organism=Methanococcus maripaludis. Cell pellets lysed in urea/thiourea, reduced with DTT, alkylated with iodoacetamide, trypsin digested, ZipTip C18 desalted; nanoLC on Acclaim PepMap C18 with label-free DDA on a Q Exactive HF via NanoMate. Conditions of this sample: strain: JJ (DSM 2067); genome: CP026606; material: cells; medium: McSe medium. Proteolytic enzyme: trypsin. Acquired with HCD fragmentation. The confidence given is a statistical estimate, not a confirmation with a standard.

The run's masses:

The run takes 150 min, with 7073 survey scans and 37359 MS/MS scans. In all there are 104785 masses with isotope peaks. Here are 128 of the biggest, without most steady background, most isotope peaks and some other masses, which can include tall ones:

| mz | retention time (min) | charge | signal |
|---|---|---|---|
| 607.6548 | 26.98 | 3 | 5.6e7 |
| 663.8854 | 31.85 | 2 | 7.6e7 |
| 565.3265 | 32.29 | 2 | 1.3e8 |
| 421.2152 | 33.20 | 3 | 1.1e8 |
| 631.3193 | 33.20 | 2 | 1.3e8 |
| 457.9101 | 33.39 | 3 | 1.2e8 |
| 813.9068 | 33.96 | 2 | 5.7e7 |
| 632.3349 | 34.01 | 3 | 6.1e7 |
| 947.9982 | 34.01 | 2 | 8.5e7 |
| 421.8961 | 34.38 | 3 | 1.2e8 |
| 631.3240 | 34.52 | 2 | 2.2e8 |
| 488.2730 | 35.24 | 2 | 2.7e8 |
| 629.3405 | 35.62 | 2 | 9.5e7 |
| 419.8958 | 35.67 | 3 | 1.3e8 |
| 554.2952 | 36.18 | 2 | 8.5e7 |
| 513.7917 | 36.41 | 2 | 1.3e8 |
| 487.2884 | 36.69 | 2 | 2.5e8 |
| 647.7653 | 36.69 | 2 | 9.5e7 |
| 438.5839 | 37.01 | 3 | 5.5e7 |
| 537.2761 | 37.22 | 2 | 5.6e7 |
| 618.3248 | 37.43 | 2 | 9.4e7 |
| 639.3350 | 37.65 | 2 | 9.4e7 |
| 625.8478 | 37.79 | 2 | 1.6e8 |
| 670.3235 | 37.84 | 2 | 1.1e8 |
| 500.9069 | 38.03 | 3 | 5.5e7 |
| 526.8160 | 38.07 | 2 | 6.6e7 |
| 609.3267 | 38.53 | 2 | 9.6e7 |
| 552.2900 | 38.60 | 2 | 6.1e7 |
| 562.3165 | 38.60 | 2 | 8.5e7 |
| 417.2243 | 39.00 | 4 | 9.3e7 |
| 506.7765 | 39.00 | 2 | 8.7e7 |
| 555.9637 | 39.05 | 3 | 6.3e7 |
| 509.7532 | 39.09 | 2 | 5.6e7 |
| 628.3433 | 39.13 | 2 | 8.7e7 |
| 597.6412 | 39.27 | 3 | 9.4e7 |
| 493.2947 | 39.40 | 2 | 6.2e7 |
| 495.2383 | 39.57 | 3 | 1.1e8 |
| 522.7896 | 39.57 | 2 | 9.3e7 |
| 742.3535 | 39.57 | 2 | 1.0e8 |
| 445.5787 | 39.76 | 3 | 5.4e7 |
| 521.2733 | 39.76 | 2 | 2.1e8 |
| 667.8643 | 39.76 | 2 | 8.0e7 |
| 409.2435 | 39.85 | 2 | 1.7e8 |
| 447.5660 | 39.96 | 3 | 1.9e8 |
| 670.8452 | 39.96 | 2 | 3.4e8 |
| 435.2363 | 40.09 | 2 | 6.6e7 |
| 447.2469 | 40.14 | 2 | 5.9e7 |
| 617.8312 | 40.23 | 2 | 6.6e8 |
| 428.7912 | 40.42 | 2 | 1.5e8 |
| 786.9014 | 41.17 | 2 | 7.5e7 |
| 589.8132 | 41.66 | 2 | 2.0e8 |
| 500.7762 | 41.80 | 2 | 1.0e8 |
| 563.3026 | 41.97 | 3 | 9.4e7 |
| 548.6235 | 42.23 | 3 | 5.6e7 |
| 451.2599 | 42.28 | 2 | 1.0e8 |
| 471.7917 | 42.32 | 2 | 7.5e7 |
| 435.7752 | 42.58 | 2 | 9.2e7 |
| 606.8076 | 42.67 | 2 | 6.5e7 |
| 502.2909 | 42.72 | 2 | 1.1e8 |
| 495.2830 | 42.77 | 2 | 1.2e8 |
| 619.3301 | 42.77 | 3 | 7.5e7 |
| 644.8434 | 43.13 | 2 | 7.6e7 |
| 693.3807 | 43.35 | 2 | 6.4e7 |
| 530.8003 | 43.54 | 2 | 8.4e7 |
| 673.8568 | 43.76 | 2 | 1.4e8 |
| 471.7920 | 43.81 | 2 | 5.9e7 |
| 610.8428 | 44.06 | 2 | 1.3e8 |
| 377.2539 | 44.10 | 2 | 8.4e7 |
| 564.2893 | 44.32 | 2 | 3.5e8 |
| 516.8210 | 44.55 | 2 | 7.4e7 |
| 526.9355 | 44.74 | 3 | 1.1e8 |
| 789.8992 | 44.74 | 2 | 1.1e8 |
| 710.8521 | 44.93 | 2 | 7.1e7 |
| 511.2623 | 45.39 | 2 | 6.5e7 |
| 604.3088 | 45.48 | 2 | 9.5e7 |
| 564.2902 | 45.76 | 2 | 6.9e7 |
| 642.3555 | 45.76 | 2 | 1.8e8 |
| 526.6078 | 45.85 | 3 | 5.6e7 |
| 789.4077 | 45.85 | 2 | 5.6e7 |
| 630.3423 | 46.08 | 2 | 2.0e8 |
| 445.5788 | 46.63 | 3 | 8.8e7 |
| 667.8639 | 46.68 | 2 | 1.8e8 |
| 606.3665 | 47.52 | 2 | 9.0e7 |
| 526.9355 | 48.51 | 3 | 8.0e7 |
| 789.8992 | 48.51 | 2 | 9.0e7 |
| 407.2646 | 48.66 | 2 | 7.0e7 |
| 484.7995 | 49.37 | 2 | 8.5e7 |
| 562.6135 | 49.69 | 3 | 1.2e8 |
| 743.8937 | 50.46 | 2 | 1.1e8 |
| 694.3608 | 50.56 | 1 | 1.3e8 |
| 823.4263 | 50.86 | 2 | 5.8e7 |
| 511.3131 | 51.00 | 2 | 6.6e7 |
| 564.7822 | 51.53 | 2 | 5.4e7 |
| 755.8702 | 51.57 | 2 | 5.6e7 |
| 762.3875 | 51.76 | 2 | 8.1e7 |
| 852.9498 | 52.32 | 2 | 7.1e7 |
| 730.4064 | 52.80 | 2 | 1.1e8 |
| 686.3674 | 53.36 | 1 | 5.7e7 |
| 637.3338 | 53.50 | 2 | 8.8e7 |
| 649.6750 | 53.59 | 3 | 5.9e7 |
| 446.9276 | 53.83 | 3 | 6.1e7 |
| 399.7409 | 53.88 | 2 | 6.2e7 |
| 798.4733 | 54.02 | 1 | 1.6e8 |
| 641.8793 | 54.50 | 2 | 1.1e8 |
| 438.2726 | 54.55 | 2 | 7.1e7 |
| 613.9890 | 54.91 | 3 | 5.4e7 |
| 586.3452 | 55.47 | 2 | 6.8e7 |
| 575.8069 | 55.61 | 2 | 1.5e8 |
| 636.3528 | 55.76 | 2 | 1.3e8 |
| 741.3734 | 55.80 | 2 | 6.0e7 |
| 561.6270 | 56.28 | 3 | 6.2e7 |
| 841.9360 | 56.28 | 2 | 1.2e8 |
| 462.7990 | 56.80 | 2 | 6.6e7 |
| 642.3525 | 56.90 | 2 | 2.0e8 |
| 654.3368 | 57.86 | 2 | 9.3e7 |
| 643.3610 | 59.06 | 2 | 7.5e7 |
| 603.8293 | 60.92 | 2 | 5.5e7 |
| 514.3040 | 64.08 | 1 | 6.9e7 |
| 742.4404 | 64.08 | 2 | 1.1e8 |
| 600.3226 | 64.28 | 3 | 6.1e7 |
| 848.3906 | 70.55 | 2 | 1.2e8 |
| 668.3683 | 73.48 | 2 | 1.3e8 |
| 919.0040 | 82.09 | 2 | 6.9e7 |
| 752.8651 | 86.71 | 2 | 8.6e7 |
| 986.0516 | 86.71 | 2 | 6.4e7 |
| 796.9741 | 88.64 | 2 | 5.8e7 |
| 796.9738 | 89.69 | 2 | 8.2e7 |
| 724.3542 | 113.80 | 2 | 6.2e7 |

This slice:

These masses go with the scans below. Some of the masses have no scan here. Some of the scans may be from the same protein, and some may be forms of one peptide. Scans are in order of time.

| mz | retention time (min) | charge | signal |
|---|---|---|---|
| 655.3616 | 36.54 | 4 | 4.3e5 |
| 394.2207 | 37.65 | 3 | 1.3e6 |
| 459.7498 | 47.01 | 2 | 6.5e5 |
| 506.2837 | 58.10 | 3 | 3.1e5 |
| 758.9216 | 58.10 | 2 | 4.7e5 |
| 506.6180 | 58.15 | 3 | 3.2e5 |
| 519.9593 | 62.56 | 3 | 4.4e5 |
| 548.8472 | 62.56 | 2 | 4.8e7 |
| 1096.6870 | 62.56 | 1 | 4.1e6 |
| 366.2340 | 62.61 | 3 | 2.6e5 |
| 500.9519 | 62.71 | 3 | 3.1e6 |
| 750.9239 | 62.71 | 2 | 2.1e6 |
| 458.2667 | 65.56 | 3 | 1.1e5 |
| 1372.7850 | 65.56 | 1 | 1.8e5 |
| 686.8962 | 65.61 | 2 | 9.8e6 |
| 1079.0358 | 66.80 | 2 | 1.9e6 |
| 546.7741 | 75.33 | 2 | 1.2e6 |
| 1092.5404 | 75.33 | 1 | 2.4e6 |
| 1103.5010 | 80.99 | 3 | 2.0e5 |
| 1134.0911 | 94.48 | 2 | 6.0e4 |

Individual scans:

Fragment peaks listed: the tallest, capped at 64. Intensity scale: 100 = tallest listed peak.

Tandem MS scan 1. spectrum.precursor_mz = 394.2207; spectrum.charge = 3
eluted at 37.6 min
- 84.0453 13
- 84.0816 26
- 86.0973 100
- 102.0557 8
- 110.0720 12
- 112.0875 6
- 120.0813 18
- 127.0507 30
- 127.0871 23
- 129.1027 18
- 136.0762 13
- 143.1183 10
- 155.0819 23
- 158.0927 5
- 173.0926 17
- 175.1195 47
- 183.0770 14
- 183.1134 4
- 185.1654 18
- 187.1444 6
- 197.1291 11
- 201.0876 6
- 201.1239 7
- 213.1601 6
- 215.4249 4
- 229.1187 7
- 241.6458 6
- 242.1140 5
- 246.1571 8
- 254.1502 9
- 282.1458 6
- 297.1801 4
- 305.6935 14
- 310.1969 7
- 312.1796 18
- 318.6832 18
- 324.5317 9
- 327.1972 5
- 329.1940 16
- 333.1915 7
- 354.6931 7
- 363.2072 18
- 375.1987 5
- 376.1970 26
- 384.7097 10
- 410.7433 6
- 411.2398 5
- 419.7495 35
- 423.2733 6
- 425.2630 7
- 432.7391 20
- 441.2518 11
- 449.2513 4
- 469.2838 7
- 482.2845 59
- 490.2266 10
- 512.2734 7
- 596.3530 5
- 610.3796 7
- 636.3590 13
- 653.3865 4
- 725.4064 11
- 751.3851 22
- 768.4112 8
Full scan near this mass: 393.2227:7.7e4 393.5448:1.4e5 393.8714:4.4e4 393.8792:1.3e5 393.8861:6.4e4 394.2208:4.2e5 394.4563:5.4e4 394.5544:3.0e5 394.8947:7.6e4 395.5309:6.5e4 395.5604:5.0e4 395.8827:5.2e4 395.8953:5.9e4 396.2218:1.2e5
Assigned peaks:
84.0453	imm(E-H2O)
86.0973	imm(L/I)
102.0557	a1
110.0720	imm(H)
112.0875	imm(R-NH3)
158.0927	y1-NH3
173.0926	a2
175.1195	y1
183.0770	b2-H2O
185.1654	internal VL-CO
201.0876	b2
201.1239	internal LD-CO
213.1601	internal VL
229.1187	internal LD
241.6458	y4++
282.1458	b3-H2O
312.1796	y2
318.6832	y5-NH3++
327.1972	y5++
376.1970	y6-NH3++
384.7097	y6++
425.2630	y3
432.7391	y7-NH3++
441.2518	y7++
482.2845	y4
636.3590	y5-NH3
653.3865	y5
751.3851	y6-NH3
768.4112	y6
Proposed peptide: EAVLDK[+43.0058]GLHR, 90%
From: Large ribosomal subunit protein uL18 (rpl18, Q6LXD4)

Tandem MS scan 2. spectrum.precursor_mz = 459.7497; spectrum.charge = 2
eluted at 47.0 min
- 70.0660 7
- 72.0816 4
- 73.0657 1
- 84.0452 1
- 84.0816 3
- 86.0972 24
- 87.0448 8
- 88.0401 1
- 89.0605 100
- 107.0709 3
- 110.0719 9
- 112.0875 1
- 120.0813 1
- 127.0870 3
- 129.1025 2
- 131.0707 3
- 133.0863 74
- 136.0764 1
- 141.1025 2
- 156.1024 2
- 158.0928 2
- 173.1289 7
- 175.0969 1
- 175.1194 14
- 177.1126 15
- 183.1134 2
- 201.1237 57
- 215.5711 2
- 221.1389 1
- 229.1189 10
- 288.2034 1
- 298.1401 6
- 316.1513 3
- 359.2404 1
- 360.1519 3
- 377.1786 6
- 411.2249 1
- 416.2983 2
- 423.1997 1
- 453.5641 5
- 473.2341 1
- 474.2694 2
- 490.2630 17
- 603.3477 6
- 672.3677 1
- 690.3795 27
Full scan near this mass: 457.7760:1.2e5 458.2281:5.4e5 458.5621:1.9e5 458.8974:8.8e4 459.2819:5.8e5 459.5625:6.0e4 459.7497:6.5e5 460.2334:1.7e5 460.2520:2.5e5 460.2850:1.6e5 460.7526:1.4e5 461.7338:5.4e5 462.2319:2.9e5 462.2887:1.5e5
Assigned peaks:
86.0972	imm(L/I)
88.0401	a1
112.0875	imm(R-NH3)
158.0928	y1-NH3
175.1194	y1
201.1237	a2
229.1189	b2
298.1401	b3-H2O
316.1513	b3
360.1519	y3-NH3
377.1786	y3
411.2249	b4-H2O
473.2341	y4-NH3
490.2630	y4
603.3477	y5
672.3677	y6-H2O
690.3795	y6
Proposed peptide: DISIISDR, 99%
From: Small ribosomal subunit protein eS24 (rps24e, P61193)

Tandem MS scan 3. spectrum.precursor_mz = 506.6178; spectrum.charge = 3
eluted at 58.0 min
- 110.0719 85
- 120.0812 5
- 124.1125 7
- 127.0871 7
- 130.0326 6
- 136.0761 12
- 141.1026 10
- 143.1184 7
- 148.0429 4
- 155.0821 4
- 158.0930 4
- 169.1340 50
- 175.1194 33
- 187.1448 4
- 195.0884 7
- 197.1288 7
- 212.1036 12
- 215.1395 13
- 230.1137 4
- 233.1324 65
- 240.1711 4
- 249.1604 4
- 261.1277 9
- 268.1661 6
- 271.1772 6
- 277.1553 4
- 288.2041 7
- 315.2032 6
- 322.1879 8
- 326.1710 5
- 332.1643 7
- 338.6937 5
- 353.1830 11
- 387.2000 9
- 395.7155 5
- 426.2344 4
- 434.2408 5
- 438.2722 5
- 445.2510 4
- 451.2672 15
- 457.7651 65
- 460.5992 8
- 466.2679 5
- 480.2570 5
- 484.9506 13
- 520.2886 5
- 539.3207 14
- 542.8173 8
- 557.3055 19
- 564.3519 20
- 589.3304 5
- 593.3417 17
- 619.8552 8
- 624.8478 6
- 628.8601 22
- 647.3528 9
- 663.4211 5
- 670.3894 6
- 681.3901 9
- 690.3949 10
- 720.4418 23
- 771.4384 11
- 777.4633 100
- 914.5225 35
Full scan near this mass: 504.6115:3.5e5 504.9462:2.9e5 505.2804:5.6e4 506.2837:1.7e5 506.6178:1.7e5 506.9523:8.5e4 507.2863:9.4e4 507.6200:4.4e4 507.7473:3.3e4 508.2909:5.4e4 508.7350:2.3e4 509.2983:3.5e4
Assigned peaks:
110.0719	imm(H)
136.0761	imm(Y)
158.0930	y1-NH3
175.1194	y1
195.0884	internal HG
197.1288	b2-CH4SO
212.1036	internal ATG-H2O
230.1137	internal ATG
233.1324	a2
249.1604	internal IY-CO
261.1277	b2
268.1661	b3-CH4SO
271.1772	y2-NH3
277.1553	internal IY
288.2041	y2
332.1643	b3
426.2344	b5-CH4SO
434.2408	y3-NH3
451.2672	y3
457.7651	y8++
484.9506	p-CH4SO+++
539.3207	b6-CH4SO
542.8173	y10++
564.3519	y4
593.3417	y11++
619.8552	y12-H2O++
628.8601	y12++
663.4211	y5
720.4418	y6
777.4633	y7
914.5225	y8
Proposed peptide: M[+15.9949]IATGIHGGVIYIR with an M+1 precursor, 99%
From: GXGXG motif protein (MMJJ_10120, A0A2L1CAL6)

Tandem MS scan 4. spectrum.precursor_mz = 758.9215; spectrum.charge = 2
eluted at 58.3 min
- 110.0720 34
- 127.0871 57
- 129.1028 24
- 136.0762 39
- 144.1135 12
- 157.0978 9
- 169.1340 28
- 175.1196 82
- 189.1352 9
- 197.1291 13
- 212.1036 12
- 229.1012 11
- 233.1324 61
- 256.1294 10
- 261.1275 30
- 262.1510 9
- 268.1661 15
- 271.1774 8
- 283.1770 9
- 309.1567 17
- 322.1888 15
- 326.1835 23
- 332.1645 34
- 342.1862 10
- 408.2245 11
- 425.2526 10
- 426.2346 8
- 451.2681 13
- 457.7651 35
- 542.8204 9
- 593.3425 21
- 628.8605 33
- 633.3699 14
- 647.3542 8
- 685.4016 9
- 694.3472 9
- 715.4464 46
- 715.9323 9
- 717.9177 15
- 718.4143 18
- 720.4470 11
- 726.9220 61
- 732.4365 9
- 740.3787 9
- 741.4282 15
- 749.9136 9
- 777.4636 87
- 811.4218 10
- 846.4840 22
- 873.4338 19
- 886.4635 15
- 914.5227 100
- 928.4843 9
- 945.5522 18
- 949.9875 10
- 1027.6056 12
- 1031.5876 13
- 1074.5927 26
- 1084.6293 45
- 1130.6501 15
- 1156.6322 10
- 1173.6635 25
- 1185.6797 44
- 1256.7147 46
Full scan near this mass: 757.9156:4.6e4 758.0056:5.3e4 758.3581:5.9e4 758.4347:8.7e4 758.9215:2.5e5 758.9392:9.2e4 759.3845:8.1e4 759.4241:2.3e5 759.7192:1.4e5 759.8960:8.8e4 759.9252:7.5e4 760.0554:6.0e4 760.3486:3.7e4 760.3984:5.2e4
Assigned peaks:
110.0720	imm(H)
129.1028	internal GV-CO
136.0762	imm(Y)
157.0978	internal GV
175.1196	y1
197.1291	b2-CH4SO
233.1324	a2
261.1275	b2
268.1661	b3-CH4SO
271.1774	y2-NH3
332.1645	b3
426.2346	b5-CH4SO
451.2681	y3
457.7651	y8++
542.8204	y10++
593.3425	y11++
628.8605	y12++
685.4016	y13++
720.4470	y6
726.9220	p-CH4SO++
740.3787	b7
749.9136	p-H2O++
777.4636	y7
914.5227	y8
1027.6056	y9
1084.6293	y10
1185.6797	y11
1256.7147	y12
Proposed peptide: M[+15.9949]IATGIHGGVIYIR, 99%
From: GXGXG motif protein (MMJJ_10120, A0A2L1CAL6)

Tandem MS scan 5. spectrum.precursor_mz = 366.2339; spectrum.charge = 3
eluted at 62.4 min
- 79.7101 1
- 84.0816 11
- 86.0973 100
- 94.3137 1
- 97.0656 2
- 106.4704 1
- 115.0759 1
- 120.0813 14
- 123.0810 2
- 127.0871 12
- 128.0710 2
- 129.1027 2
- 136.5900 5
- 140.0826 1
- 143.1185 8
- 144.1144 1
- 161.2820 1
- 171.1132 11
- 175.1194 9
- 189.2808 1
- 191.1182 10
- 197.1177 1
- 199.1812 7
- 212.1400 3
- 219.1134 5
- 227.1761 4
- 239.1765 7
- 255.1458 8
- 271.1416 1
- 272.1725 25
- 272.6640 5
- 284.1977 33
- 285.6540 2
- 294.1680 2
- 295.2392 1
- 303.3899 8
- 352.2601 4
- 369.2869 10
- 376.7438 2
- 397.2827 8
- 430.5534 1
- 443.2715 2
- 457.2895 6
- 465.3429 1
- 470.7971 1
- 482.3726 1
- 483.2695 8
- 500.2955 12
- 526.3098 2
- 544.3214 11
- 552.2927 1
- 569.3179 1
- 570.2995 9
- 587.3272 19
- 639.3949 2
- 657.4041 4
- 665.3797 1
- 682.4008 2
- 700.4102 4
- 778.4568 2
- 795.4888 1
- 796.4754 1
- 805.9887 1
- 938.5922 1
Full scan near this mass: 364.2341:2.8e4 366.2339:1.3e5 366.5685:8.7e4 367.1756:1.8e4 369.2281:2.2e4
Assigned peaks:
86.0973	imm(L/I)
136.5900	y2++
143.1185	a2
171.1132	b2
175.1194	y1
199.1812	internal LL-CO
227.1761	internal LL
255.1458	y2-NH3
272.1725	y2
284.1977	b3
285.6540	y5-NH3++
294.1680	y5++
369.2869	a4
397.2827	b4
443.2715	y3
483.2695	y4-NH3
500.2955	y4
569.3179	y5-H2O
570.2995	y5-NH3
587.3272	y5
682.4008	y6-H2O
700.4102	y6
795.4888	y7-H2O
796.4754	y7-NH3
Proposed peptide: LGLLLSGK[+43.0058]PR, 90%
From: Large ribosomal subunit protein uL18 (rpl18, Q6LXD4)

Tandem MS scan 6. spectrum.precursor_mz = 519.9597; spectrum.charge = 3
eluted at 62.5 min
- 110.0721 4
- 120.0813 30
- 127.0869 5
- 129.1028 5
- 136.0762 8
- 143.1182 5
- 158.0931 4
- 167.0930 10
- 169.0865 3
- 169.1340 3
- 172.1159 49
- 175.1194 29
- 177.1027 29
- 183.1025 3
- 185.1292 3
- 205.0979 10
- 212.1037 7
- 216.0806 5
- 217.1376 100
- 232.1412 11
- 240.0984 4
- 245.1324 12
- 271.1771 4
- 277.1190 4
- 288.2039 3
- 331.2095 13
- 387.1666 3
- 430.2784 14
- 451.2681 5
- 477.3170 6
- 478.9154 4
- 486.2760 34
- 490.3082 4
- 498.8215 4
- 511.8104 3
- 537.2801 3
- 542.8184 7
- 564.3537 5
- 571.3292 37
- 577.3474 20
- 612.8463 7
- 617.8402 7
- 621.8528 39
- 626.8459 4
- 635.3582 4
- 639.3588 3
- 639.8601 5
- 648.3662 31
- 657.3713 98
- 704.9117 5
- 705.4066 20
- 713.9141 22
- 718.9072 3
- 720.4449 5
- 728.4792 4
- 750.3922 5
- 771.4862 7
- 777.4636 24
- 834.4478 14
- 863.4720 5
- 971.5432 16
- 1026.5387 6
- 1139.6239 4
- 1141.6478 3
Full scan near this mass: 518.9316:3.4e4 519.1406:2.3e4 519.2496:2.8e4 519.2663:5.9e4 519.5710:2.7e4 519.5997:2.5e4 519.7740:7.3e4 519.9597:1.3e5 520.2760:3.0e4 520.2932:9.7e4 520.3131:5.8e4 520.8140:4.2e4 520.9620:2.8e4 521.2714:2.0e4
Relative to scan 4, this peptide measures about 41.03 Da heavier. Shared peaks include that scan's y1, y3, y6 and y7.
Assigned peaks:
110.0721	imm(H)
136.0762	imm(Y)
158.0931	y1-NH3
175.1194	y1
185.1292	internal IA
217.1376	a2
245.1324	b2
271.1771	y2-NH3
288.2039	y2
451.2681	y3
486.2760	y8++
542.8184	y9++
564.3537	y4
571.3292	y10++
612.8463	y11-H2O++
621.8528	y11++
648.3662	y12-H2O++
657.3713	y12++
704.9117	y13-H2O++
705.4066	y13-NH3++
713.9141	y13++
720.4449	y6
777.4636	y7
971.5432	y8
1141.6478	y10
Proposed peptide: MIATGIH[+57.0215]GGVIYIR, 75%
From: GXGXG motif protein (MMJJ_10120, A0A2L1CAL6), if the peptide is right

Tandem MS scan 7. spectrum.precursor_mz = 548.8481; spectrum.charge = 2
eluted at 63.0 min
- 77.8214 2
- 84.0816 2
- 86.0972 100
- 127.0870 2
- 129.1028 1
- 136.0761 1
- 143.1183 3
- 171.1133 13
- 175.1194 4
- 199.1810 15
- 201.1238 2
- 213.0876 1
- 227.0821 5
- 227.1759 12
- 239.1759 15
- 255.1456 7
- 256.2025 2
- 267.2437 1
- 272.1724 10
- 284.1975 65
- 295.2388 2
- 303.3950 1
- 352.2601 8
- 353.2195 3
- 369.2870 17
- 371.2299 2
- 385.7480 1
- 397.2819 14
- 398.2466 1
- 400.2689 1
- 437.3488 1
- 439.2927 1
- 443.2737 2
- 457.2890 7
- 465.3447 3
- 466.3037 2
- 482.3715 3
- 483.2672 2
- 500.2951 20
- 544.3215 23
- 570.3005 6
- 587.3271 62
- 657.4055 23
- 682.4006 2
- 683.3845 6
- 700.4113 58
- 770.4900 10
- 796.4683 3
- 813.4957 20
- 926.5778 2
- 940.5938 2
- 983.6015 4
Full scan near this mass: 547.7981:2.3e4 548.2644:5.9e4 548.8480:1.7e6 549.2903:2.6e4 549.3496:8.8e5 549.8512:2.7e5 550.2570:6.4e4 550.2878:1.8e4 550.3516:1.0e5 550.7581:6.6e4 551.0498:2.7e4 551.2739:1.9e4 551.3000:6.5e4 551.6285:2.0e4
The same neutral mass as scan 5, in a different charge state. The peaks in common include that scan's b3, b4, y1, y2, y3, y4, y5 and y6.
Assigned peaks:
86.0972	imm(L/I)
143.1183	a2
171.1133	b2
175.1194	y1
199.1810	internal LL-CO
201.1238	internal LS
227.1759	internal LL
255.1456	y2-NH3
256.2025	a3
272.1724	y2
284.1975	b3
369.2870	a4
371.2299	internal LLSG
397.2819	b4
398.2466	y7-H2O++
443.2737	y3
483.2672	y4-NH3
500.2951	y4
570.3005	y5-NH3
587.3271	y5
682.4006	y6-H2O
683.3845	y6-NH3
700.4113	y6
796.4683	y7-NH3
813.4957	y7
926.5778	y8
983.6015	y9
Proposed peptide: LGLLLSGK[+43.0058]PR, 90%
From: Large ribosomal subunit protein uL18 (rpl18, Q6LXD4)

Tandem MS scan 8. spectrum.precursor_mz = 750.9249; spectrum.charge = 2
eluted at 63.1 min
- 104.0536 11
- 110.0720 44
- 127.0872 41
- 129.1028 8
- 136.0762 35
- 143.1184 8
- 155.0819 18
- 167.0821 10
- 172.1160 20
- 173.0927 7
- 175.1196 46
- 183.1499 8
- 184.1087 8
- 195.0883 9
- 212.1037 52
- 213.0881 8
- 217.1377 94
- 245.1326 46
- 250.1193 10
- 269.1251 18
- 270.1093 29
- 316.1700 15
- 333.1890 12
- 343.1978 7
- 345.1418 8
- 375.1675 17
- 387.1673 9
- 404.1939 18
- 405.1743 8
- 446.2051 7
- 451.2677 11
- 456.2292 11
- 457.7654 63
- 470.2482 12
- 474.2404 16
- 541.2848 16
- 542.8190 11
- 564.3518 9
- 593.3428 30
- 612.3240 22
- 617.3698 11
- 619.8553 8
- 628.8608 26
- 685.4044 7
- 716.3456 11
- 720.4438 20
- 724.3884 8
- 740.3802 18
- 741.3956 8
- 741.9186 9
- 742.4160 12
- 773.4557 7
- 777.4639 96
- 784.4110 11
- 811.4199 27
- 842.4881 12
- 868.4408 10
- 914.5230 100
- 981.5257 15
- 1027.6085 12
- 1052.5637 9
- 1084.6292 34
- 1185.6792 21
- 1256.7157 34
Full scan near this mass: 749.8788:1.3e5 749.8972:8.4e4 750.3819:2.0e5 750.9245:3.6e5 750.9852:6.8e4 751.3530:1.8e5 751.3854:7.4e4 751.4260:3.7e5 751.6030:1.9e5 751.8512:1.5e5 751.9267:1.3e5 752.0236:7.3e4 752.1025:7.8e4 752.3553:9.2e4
Against scan 4, the neutral mass is about 15.99 Da lighter. Recurring here: that scan's y9, y10, y10++, y11, y11++, y12, y12++ and y13++. Moved by the same mass: scan 4's b2 to 245.1326, b3 to 316.1700, b7 to 724.3884.
Assigned peaks:
104.0536	imm(M)
110.0720	imm(H)
136.0762	imm(Y)
155.0819	internal AT-H2O
173.0927	internal AT
175.1196	y1
195.0883	internal HG
217.1377	a2
245.1326	b2
316.1700	b3
343.1978	internal IATG
451.2677	y3
456.2292	b5-H2O
457.7654	y8++
474.2404	b5
542.8190	y10++
564.3518	y4
593.3428	y11++
619.8553	y12-H2O++
628.8608	y12++
685.4044	y13++
720.4438	y6
724.3884	b7
741.9186	p-H2O++
742.4160	p-NH3++
777.4639	y7
914.5230	y8
1027.6085	y9
1084.6292	y10
1185.6792	y11
1256.7157	y12
Proposed peptide: MIATGIHGGVIYIR, 99%
From: GXGXG motif protein (MMJJ_10120, A0A2L1CAL6)

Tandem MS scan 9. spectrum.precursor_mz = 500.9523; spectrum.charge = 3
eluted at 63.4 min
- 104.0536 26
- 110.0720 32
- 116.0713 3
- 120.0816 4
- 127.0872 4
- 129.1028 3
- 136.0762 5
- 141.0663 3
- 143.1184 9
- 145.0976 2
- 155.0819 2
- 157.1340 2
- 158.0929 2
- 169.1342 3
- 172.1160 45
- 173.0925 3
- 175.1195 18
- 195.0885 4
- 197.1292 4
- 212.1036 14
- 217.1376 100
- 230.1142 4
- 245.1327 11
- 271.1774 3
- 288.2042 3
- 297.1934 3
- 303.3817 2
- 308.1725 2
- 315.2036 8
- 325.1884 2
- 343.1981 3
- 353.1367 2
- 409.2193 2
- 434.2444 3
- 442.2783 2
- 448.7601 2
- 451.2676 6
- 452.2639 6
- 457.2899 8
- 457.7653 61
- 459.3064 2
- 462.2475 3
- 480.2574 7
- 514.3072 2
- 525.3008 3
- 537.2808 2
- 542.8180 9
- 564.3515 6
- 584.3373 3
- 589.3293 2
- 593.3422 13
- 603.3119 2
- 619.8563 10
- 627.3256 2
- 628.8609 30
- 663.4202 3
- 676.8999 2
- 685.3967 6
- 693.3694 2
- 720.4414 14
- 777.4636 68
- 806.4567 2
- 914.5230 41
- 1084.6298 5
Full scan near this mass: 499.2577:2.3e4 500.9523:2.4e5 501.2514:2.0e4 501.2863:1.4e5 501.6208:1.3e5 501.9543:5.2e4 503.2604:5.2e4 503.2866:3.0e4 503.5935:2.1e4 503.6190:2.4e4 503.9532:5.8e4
The same neutral mass as scan 8, in a different charge state and at about the same time. Shared peaks include that scan's y7, y8, y8++, y10, y10++, y11++, y12++ and y13++.
Assigned peaks:
104.0536	imm(M)
110.0720	imm(H)
136.0762	imm(Y)
145.0976	internal AT-CO
155.0819	internal AT-H2O
158.0929	y1-NH3
173.0925	internal AT
175.1195	y1
195.0885	internal HG
212.1036	internal ATG-H2O
217.1376	a2
230.1142	internal ATG
245.1327	b2
271.1774	y2-NH3
288.2042	y2
308.1725	internal GIH
343.1981	internal IATG
409.2193	internal TGIH
434.2444	y3-NH3
451.2676	y3
457.7653	y8++
514.3072	y9++
542.8180	y10++
564.3515	y4
584.3373	y11-H2O++
593.3422	y11++
619.8563	y12-H2O++
628.8609	y12++
663.4202	y5
685.3967	y13++
720.4414	y6
777.4636	y7
914.5230	y8
1084.6298	y10
Proposed peptide: MIATGIHGGVIYIR, 99%
From: GXGXG motif protein (MMJJ_10120, A0A2L1CAL6)

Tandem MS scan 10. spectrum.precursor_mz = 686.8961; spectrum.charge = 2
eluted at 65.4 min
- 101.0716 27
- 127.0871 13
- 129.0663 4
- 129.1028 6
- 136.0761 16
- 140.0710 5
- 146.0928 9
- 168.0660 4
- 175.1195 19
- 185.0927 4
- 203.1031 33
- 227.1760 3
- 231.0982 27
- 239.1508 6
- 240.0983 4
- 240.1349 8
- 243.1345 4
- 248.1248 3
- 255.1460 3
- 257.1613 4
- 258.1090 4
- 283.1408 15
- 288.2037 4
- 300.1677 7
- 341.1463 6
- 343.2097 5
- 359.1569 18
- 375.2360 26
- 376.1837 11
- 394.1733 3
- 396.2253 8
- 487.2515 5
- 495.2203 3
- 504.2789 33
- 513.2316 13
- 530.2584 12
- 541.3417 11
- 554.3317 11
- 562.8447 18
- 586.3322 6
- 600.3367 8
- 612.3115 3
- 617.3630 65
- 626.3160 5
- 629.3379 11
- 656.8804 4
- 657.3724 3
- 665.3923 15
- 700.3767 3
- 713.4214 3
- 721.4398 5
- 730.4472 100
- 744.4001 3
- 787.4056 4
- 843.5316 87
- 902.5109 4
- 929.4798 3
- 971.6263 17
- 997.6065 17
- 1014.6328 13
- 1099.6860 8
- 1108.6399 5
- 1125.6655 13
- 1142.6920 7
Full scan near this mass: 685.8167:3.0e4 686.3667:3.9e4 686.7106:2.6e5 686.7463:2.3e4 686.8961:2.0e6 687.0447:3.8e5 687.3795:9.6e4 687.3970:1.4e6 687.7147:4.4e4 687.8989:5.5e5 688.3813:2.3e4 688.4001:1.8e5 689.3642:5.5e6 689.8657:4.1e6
Assigned peaks:
101.0716	imm(Q)
175.1195	y1
203.1031	a2
227.1760	internal II
231.0982	b2
240.0983	internal EQ-H2O
243.1345	internal LE
258.1090	internal EQ
288.2037	y2
300.1677	internal QK[+43.0058]
341.1463	b3-H2O
359.1569	b3
375.2360	y3
487.2515	y4-NH3
504.2789	y4
513.2316	b4-NH3
530.2584	b4
562.8447	y9-H2O++
600.3367	y5-NH3
617.3630	y5
626.3160	b5-NH3
713.4214	y6-NH3
730.4472	y6
843.5316	y7
997.6065	y8-NH3
1014.6328	y8
1125.6655	y9-NH3
1142.6920	y9
Proposed peptide: TEQK[+43.0058]IILESIR, 90%
From: Phosphoenolpyruvate synthase (HNP85_000802, A0A7J9P402)

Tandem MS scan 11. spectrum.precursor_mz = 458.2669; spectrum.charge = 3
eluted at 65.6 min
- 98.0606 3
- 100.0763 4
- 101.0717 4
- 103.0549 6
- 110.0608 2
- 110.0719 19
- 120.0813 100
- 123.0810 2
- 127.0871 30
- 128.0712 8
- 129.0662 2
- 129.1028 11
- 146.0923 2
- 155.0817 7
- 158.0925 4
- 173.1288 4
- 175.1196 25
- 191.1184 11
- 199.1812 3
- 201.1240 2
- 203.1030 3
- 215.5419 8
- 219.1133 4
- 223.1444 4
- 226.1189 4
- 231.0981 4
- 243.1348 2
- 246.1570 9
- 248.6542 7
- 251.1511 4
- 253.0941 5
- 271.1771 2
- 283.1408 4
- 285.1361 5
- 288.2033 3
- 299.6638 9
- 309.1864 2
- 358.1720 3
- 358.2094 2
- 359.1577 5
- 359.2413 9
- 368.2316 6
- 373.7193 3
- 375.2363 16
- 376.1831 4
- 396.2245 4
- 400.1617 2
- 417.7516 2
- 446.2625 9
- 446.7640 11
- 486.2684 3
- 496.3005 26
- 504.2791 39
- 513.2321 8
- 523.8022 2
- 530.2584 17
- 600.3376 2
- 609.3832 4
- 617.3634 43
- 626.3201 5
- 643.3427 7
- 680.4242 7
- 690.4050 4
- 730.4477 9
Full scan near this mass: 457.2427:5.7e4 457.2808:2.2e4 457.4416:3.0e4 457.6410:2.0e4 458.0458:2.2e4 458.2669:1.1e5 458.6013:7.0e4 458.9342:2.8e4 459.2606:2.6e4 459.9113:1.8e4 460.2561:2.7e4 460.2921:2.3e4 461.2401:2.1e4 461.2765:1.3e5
The same neutral mass as scan 10, in a different charge state and at about the same time. Shared peaks include that scan's b3, b4, y1, y2, y3, y4, y5 and y6.
Assigned peaks:
101.0717	imm(Q)
158.0925	y1-NH3
175.1196	y1
203.1030	a2
231.0981	b2
271.1771	y2-NH3
288.2033	y2
309.1864	y5++
358.2094	y3-NH3
359.1577	b3
375.2363	y3
486.2684	y4-H2O
504.2791	y4
513.2321	b4-NH3
530.2584	b4
600.3376	y5-NH3
617.3634	y5
626.3201	b5-NH3
643.3427	b5
730.4477	y6
Proposed peptide: TEQK[+43.0058]IILESIR, 90%
From: Phosphoenolpyruvate synthase (HNP85_000802, A0A7J9P402)

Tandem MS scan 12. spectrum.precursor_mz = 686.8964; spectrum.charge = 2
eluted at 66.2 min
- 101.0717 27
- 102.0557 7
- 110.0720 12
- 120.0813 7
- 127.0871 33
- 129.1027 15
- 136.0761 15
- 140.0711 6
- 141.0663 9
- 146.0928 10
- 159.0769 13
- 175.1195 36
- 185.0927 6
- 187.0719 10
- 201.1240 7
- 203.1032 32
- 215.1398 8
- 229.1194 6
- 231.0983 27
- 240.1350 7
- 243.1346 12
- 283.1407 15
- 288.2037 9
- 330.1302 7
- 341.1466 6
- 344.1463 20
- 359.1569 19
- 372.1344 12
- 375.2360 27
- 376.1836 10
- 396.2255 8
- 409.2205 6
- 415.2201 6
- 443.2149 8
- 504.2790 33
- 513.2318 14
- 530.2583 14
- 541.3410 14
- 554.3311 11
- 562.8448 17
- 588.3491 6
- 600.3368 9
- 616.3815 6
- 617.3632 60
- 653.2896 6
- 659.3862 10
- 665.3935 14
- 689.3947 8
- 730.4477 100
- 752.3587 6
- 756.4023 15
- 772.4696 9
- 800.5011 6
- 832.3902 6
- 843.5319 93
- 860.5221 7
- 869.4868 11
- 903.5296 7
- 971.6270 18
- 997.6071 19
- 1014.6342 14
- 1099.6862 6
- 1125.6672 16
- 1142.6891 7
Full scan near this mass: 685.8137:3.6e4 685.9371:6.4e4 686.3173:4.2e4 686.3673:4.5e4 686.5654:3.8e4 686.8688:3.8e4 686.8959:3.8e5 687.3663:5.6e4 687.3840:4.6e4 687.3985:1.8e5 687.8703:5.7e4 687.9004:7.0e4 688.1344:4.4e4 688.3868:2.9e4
The same precursor as scan 10. The peaks in common include scan 10's y2, y3, y4, y5, y6, y7, y8 and y9.
Assigned peaks:
101.0717	imm(Q)
102.0557	imm(E)
175.1195	y1
201.1240	internal SI
203.1032	a2
215.1398	internal LE-CO
231.0983	b2
243.1346	internal LE
288.2037	y2
341.1466	b3-H2O
359.1569	b3
375.2360	y3
504.2790	y4
513.2318	b4-NH3
530.2583	b4
562.8448	y9-H2O++
600.3368	y5-NH3
617.3632	y5
730.4477	y6
843.5319	y7
997.6071	y8-NH3
1014.6342	y8
1125.6672	y9-NH3
1142.6891	y9
Proposed peptide: TEQK[+43.0058]IILESIR, 90%
From: Phosphoenolpyruvate synthase (HNP85_000802, A0A7J9P402)

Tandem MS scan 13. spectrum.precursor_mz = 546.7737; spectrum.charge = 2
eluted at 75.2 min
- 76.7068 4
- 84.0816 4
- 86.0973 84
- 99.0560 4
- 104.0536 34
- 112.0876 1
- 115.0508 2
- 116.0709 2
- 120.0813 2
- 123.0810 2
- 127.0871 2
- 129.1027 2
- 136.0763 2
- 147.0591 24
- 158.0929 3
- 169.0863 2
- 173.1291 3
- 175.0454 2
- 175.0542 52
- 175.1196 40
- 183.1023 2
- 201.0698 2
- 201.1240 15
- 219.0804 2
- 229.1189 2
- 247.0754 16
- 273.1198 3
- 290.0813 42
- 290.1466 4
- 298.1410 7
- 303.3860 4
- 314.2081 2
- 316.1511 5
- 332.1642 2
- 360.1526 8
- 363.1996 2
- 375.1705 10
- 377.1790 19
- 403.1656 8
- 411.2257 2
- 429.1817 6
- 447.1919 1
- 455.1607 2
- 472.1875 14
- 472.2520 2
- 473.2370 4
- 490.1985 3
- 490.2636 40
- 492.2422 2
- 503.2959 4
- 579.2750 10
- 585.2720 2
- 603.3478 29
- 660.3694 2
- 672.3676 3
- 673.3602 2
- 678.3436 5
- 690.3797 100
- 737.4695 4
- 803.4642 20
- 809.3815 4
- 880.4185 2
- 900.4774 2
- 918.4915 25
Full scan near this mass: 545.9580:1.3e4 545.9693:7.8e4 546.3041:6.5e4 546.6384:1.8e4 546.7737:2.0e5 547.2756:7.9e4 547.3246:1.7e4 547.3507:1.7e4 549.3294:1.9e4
Compared with scan 2, this peptide measures about 174.05 Da heavier. The peaks in common include scan 2's y1, y3, y4, y5 and y6. Moved by the same mass: scan 2's b2 to 403.1656 (b3 here), b3 to 490.1985 (b4 here).
Assigned peaks:
86.0973	imm(L/I)
104.0536	imm(M)
112.0876	imm(R-NH3)
147.0591	a1
158.0929	y1-NH3
173.1291	internal IS-CO
175.0542	b1
175.1196	y1
201.1240	internal IS
229.1189	internal DI
273.1198	y2-NH3
290.0813	b2
290.1466	y2
298.1410	internal DIS-H2O
314.2081	internal ISI
316.1511	internal DIS
360.1526	y3-NH3
375.1705	a3
377.1790	y3
403.1656	b3
472.1875	b4-H2O
472.2520	y4-H2O
473.2370	y4-NH3
490.1985	b4
490.2636	y4
585.2720	b5-H2O
603.3478	y5
672.3676	y6-H2O
673.3602	y6-NH3
690.3797	y6
803.4642	y7
900.4774	y8-H2O
918.4915	y8
Proposed peptide: [+43.0058]-MDISIISDR, 90%
From: Small ribosomal subunit protein eS24 (rps24e, P61193)

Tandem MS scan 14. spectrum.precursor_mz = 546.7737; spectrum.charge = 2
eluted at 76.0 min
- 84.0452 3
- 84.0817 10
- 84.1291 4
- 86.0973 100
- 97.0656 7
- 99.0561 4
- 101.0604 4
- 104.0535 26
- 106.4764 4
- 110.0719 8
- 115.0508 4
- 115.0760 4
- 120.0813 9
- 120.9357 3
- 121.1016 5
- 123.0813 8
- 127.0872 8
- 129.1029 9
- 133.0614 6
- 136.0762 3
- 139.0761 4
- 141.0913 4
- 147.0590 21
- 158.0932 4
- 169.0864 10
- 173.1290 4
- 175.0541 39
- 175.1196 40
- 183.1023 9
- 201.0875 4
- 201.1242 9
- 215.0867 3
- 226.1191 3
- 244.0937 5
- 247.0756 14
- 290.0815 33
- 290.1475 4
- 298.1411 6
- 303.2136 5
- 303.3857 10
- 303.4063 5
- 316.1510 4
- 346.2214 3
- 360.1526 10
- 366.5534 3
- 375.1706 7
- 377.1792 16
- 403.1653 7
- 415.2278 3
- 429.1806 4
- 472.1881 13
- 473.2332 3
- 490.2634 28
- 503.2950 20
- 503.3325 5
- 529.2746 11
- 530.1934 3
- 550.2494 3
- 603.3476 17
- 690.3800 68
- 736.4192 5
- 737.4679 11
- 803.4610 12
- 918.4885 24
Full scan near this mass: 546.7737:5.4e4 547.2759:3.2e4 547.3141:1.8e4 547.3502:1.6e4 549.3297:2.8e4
Same precursor as scan 13. Recurring here: that scan's y1, y2, y3, y4, y5, y6, y7 and y8.
Assigned peaks:
86.0973	imm(L/I)
104.0535	imm(M)
147.0590	a1
158.0932	y1-NH3
173.1290	internal IS-CO
175.0541	b1
175.1196	y1
201.1242	internal IS
290.0815	b2
290.1475	y2
298.1411	internal DIS-H2O
316.1510	internal DIS
360.1526	y3-NH3
375.1706	a3
377.1792	y3
403.1653	b3
472.1881	b4-H2O
473.2332	y4-NH3
490.2634	y4
603.3476	y5
690.3800	y6
803.4610	y7
918.4885	y8
Proposed peptide: [+43.0058]-MDISIISDR, 90%
From: Small ribosomal subunit protein eS24 (rps24e, P61193)

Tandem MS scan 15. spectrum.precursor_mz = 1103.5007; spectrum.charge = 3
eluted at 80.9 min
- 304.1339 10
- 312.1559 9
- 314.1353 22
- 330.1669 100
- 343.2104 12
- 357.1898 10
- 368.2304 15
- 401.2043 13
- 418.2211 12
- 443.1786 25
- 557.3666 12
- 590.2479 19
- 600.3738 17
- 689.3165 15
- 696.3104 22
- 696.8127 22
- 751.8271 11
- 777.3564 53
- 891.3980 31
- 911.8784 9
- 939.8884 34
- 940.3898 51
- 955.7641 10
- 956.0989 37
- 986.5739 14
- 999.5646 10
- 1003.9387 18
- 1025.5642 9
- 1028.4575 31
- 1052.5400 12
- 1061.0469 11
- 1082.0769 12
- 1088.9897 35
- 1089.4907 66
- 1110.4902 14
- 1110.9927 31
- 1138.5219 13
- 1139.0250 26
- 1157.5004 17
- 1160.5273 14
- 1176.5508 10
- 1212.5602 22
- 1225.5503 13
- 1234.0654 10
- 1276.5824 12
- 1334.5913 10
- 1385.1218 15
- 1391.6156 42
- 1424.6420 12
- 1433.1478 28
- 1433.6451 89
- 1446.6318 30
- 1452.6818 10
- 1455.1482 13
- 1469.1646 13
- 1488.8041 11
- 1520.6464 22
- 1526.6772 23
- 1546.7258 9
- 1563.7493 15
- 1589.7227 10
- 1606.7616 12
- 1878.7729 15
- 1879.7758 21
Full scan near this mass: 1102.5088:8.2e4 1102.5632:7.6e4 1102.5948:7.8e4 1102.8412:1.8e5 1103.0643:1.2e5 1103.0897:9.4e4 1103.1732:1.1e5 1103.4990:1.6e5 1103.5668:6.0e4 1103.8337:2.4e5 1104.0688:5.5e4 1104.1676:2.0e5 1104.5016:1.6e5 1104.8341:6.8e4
Assigned peaks: no assignments
Proposed peptide: unknown

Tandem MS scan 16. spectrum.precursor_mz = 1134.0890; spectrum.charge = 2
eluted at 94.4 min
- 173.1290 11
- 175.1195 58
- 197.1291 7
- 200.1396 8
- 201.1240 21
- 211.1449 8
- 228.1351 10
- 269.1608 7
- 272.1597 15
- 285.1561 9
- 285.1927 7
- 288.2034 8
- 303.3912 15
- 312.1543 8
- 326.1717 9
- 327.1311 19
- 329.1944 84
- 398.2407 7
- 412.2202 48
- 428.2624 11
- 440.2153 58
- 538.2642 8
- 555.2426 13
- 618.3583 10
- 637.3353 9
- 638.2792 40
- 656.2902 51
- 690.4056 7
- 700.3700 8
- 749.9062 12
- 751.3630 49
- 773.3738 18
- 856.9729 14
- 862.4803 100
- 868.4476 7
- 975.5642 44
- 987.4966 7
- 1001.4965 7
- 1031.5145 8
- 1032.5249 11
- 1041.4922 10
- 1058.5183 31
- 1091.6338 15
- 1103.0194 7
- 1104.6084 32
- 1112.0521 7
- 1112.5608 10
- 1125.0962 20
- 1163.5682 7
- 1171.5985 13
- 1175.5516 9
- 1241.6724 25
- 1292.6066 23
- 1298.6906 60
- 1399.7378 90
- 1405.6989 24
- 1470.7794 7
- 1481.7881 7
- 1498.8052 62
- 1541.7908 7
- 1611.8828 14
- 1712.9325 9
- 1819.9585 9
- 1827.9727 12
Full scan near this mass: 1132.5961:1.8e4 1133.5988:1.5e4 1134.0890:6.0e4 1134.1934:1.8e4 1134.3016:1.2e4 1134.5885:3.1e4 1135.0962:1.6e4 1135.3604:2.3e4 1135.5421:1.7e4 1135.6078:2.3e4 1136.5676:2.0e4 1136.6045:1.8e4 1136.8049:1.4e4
Assigned peaks:
173.1290	internal VT-CO
175.1195	y1
200.1396	internal NI-CO
201.1240	internal VT
211.1449	internal LP
228.1351	internal NI
288.2034	y2
327.1311	b3
412.2202	a4
440.2153	b4
555.2426	b5
618.3583	y6
638.2792	b6-H2O
656.2902	b6
700.3700	y13++
749.9062	y14++
751.3630	b7-H2O
856.9729	y16++
862.4803	y8
868.4476	b8
975.5642	y9
1104.6084	y10
1163.5682	b11
1241.6724	y11
1292.6066	b12
1298.6906	y12
1399.7378	y13
1405.6989	b13
1481.7881	y14-NH3
1498.8052	y14
1611.8828	y15
1712.9325	y16
1827.9727	y17
Proposed peptide: [-17.0265]-QTNIDTIVTGHELPFGTTAIR, 99%
From: Putative PP-loop superfamily ATPase (HNP85_000320, A0A8T4CKY5)

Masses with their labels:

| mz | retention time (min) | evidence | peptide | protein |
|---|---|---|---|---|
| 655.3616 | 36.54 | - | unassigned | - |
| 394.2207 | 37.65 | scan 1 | EAVLDK[+43.0058]GLHR | rpl18 |
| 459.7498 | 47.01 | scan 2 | DISIISDR | rps24e |
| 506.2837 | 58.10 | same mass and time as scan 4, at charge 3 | M[+15.9949]IATGIHGGVIYIR | GXGXG motif protein (A0A2L1CAL6) |
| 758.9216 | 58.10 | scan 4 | M[+15.9949]IATGIHGGVIYIR | GXGXG motif protein (A0A2L1CAL6) |
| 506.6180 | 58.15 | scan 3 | M[+15.9949]IATGIHGGVIYIR with an M+1 precursor | GXGXG motif protein (A0A2L1CAL6) |
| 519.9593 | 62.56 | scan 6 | MIATGIH[+57.0215]GGVIYIR (uncertain) | GXGXG motif protein (A0A2L1CAL6), if the peptide is right |
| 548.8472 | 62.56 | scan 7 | LGLLLSGK[+43.0058]PR | rpl18 |
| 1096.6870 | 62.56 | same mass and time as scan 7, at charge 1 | LGLLLSGK[+43.0058]PR | rpl18 |
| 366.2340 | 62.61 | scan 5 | LGLLLSGK[+43.0058]PR | rpl18 |
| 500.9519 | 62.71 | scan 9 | MIATGIHGGVIYIR | GXGXG motif protein (A0A2L1CAL6) |
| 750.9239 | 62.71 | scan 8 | MIATGIHGGVIYIR | GXGXG motif protein (A0A2L1CAL6) |
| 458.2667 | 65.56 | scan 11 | TEQK[+43.0058]IILESIR | Phosphoenolpyruvate synthase (A0A7J9P402) |
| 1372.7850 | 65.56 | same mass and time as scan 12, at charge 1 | TEQK[+43.0058]IILESIR | Phosphoenolpyruvate synthase (A0A7J9P402) |
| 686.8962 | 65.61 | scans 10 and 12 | TEQK[+43.0058]IILESIR | Phosphoenolpyruvate synthase (A0A7J9P402) |
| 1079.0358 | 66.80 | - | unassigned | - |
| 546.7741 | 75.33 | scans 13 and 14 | [+43.0058]-MDISIISDR | rps24e |
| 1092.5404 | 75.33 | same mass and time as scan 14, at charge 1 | [+43.0058]-MDISIISDR | rps24e |
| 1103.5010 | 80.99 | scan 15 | unassigned | - |
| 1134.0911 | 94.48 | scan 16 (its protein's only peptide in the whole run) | [-17.0265]-QTNIDTIVTGHELPFGTTAIR | Putative PP-loop superfamily ATPase (A0A8T4CKY5) (rests on one peptide) |

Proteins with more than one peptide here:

- Scans 1, 5 and 7: 2 peptides of Large ribosomal subunit protein uL18 (rpl18, Q6LXD4). These scans cover residues 25-34 and 100-109 of its 193 residues.
- Scans 2, 13 and 14: 2 peptides of Small ribosomal subunit protein eS24 (rps24e, P61193). These scans cover residues 1-9 of its 102 residues.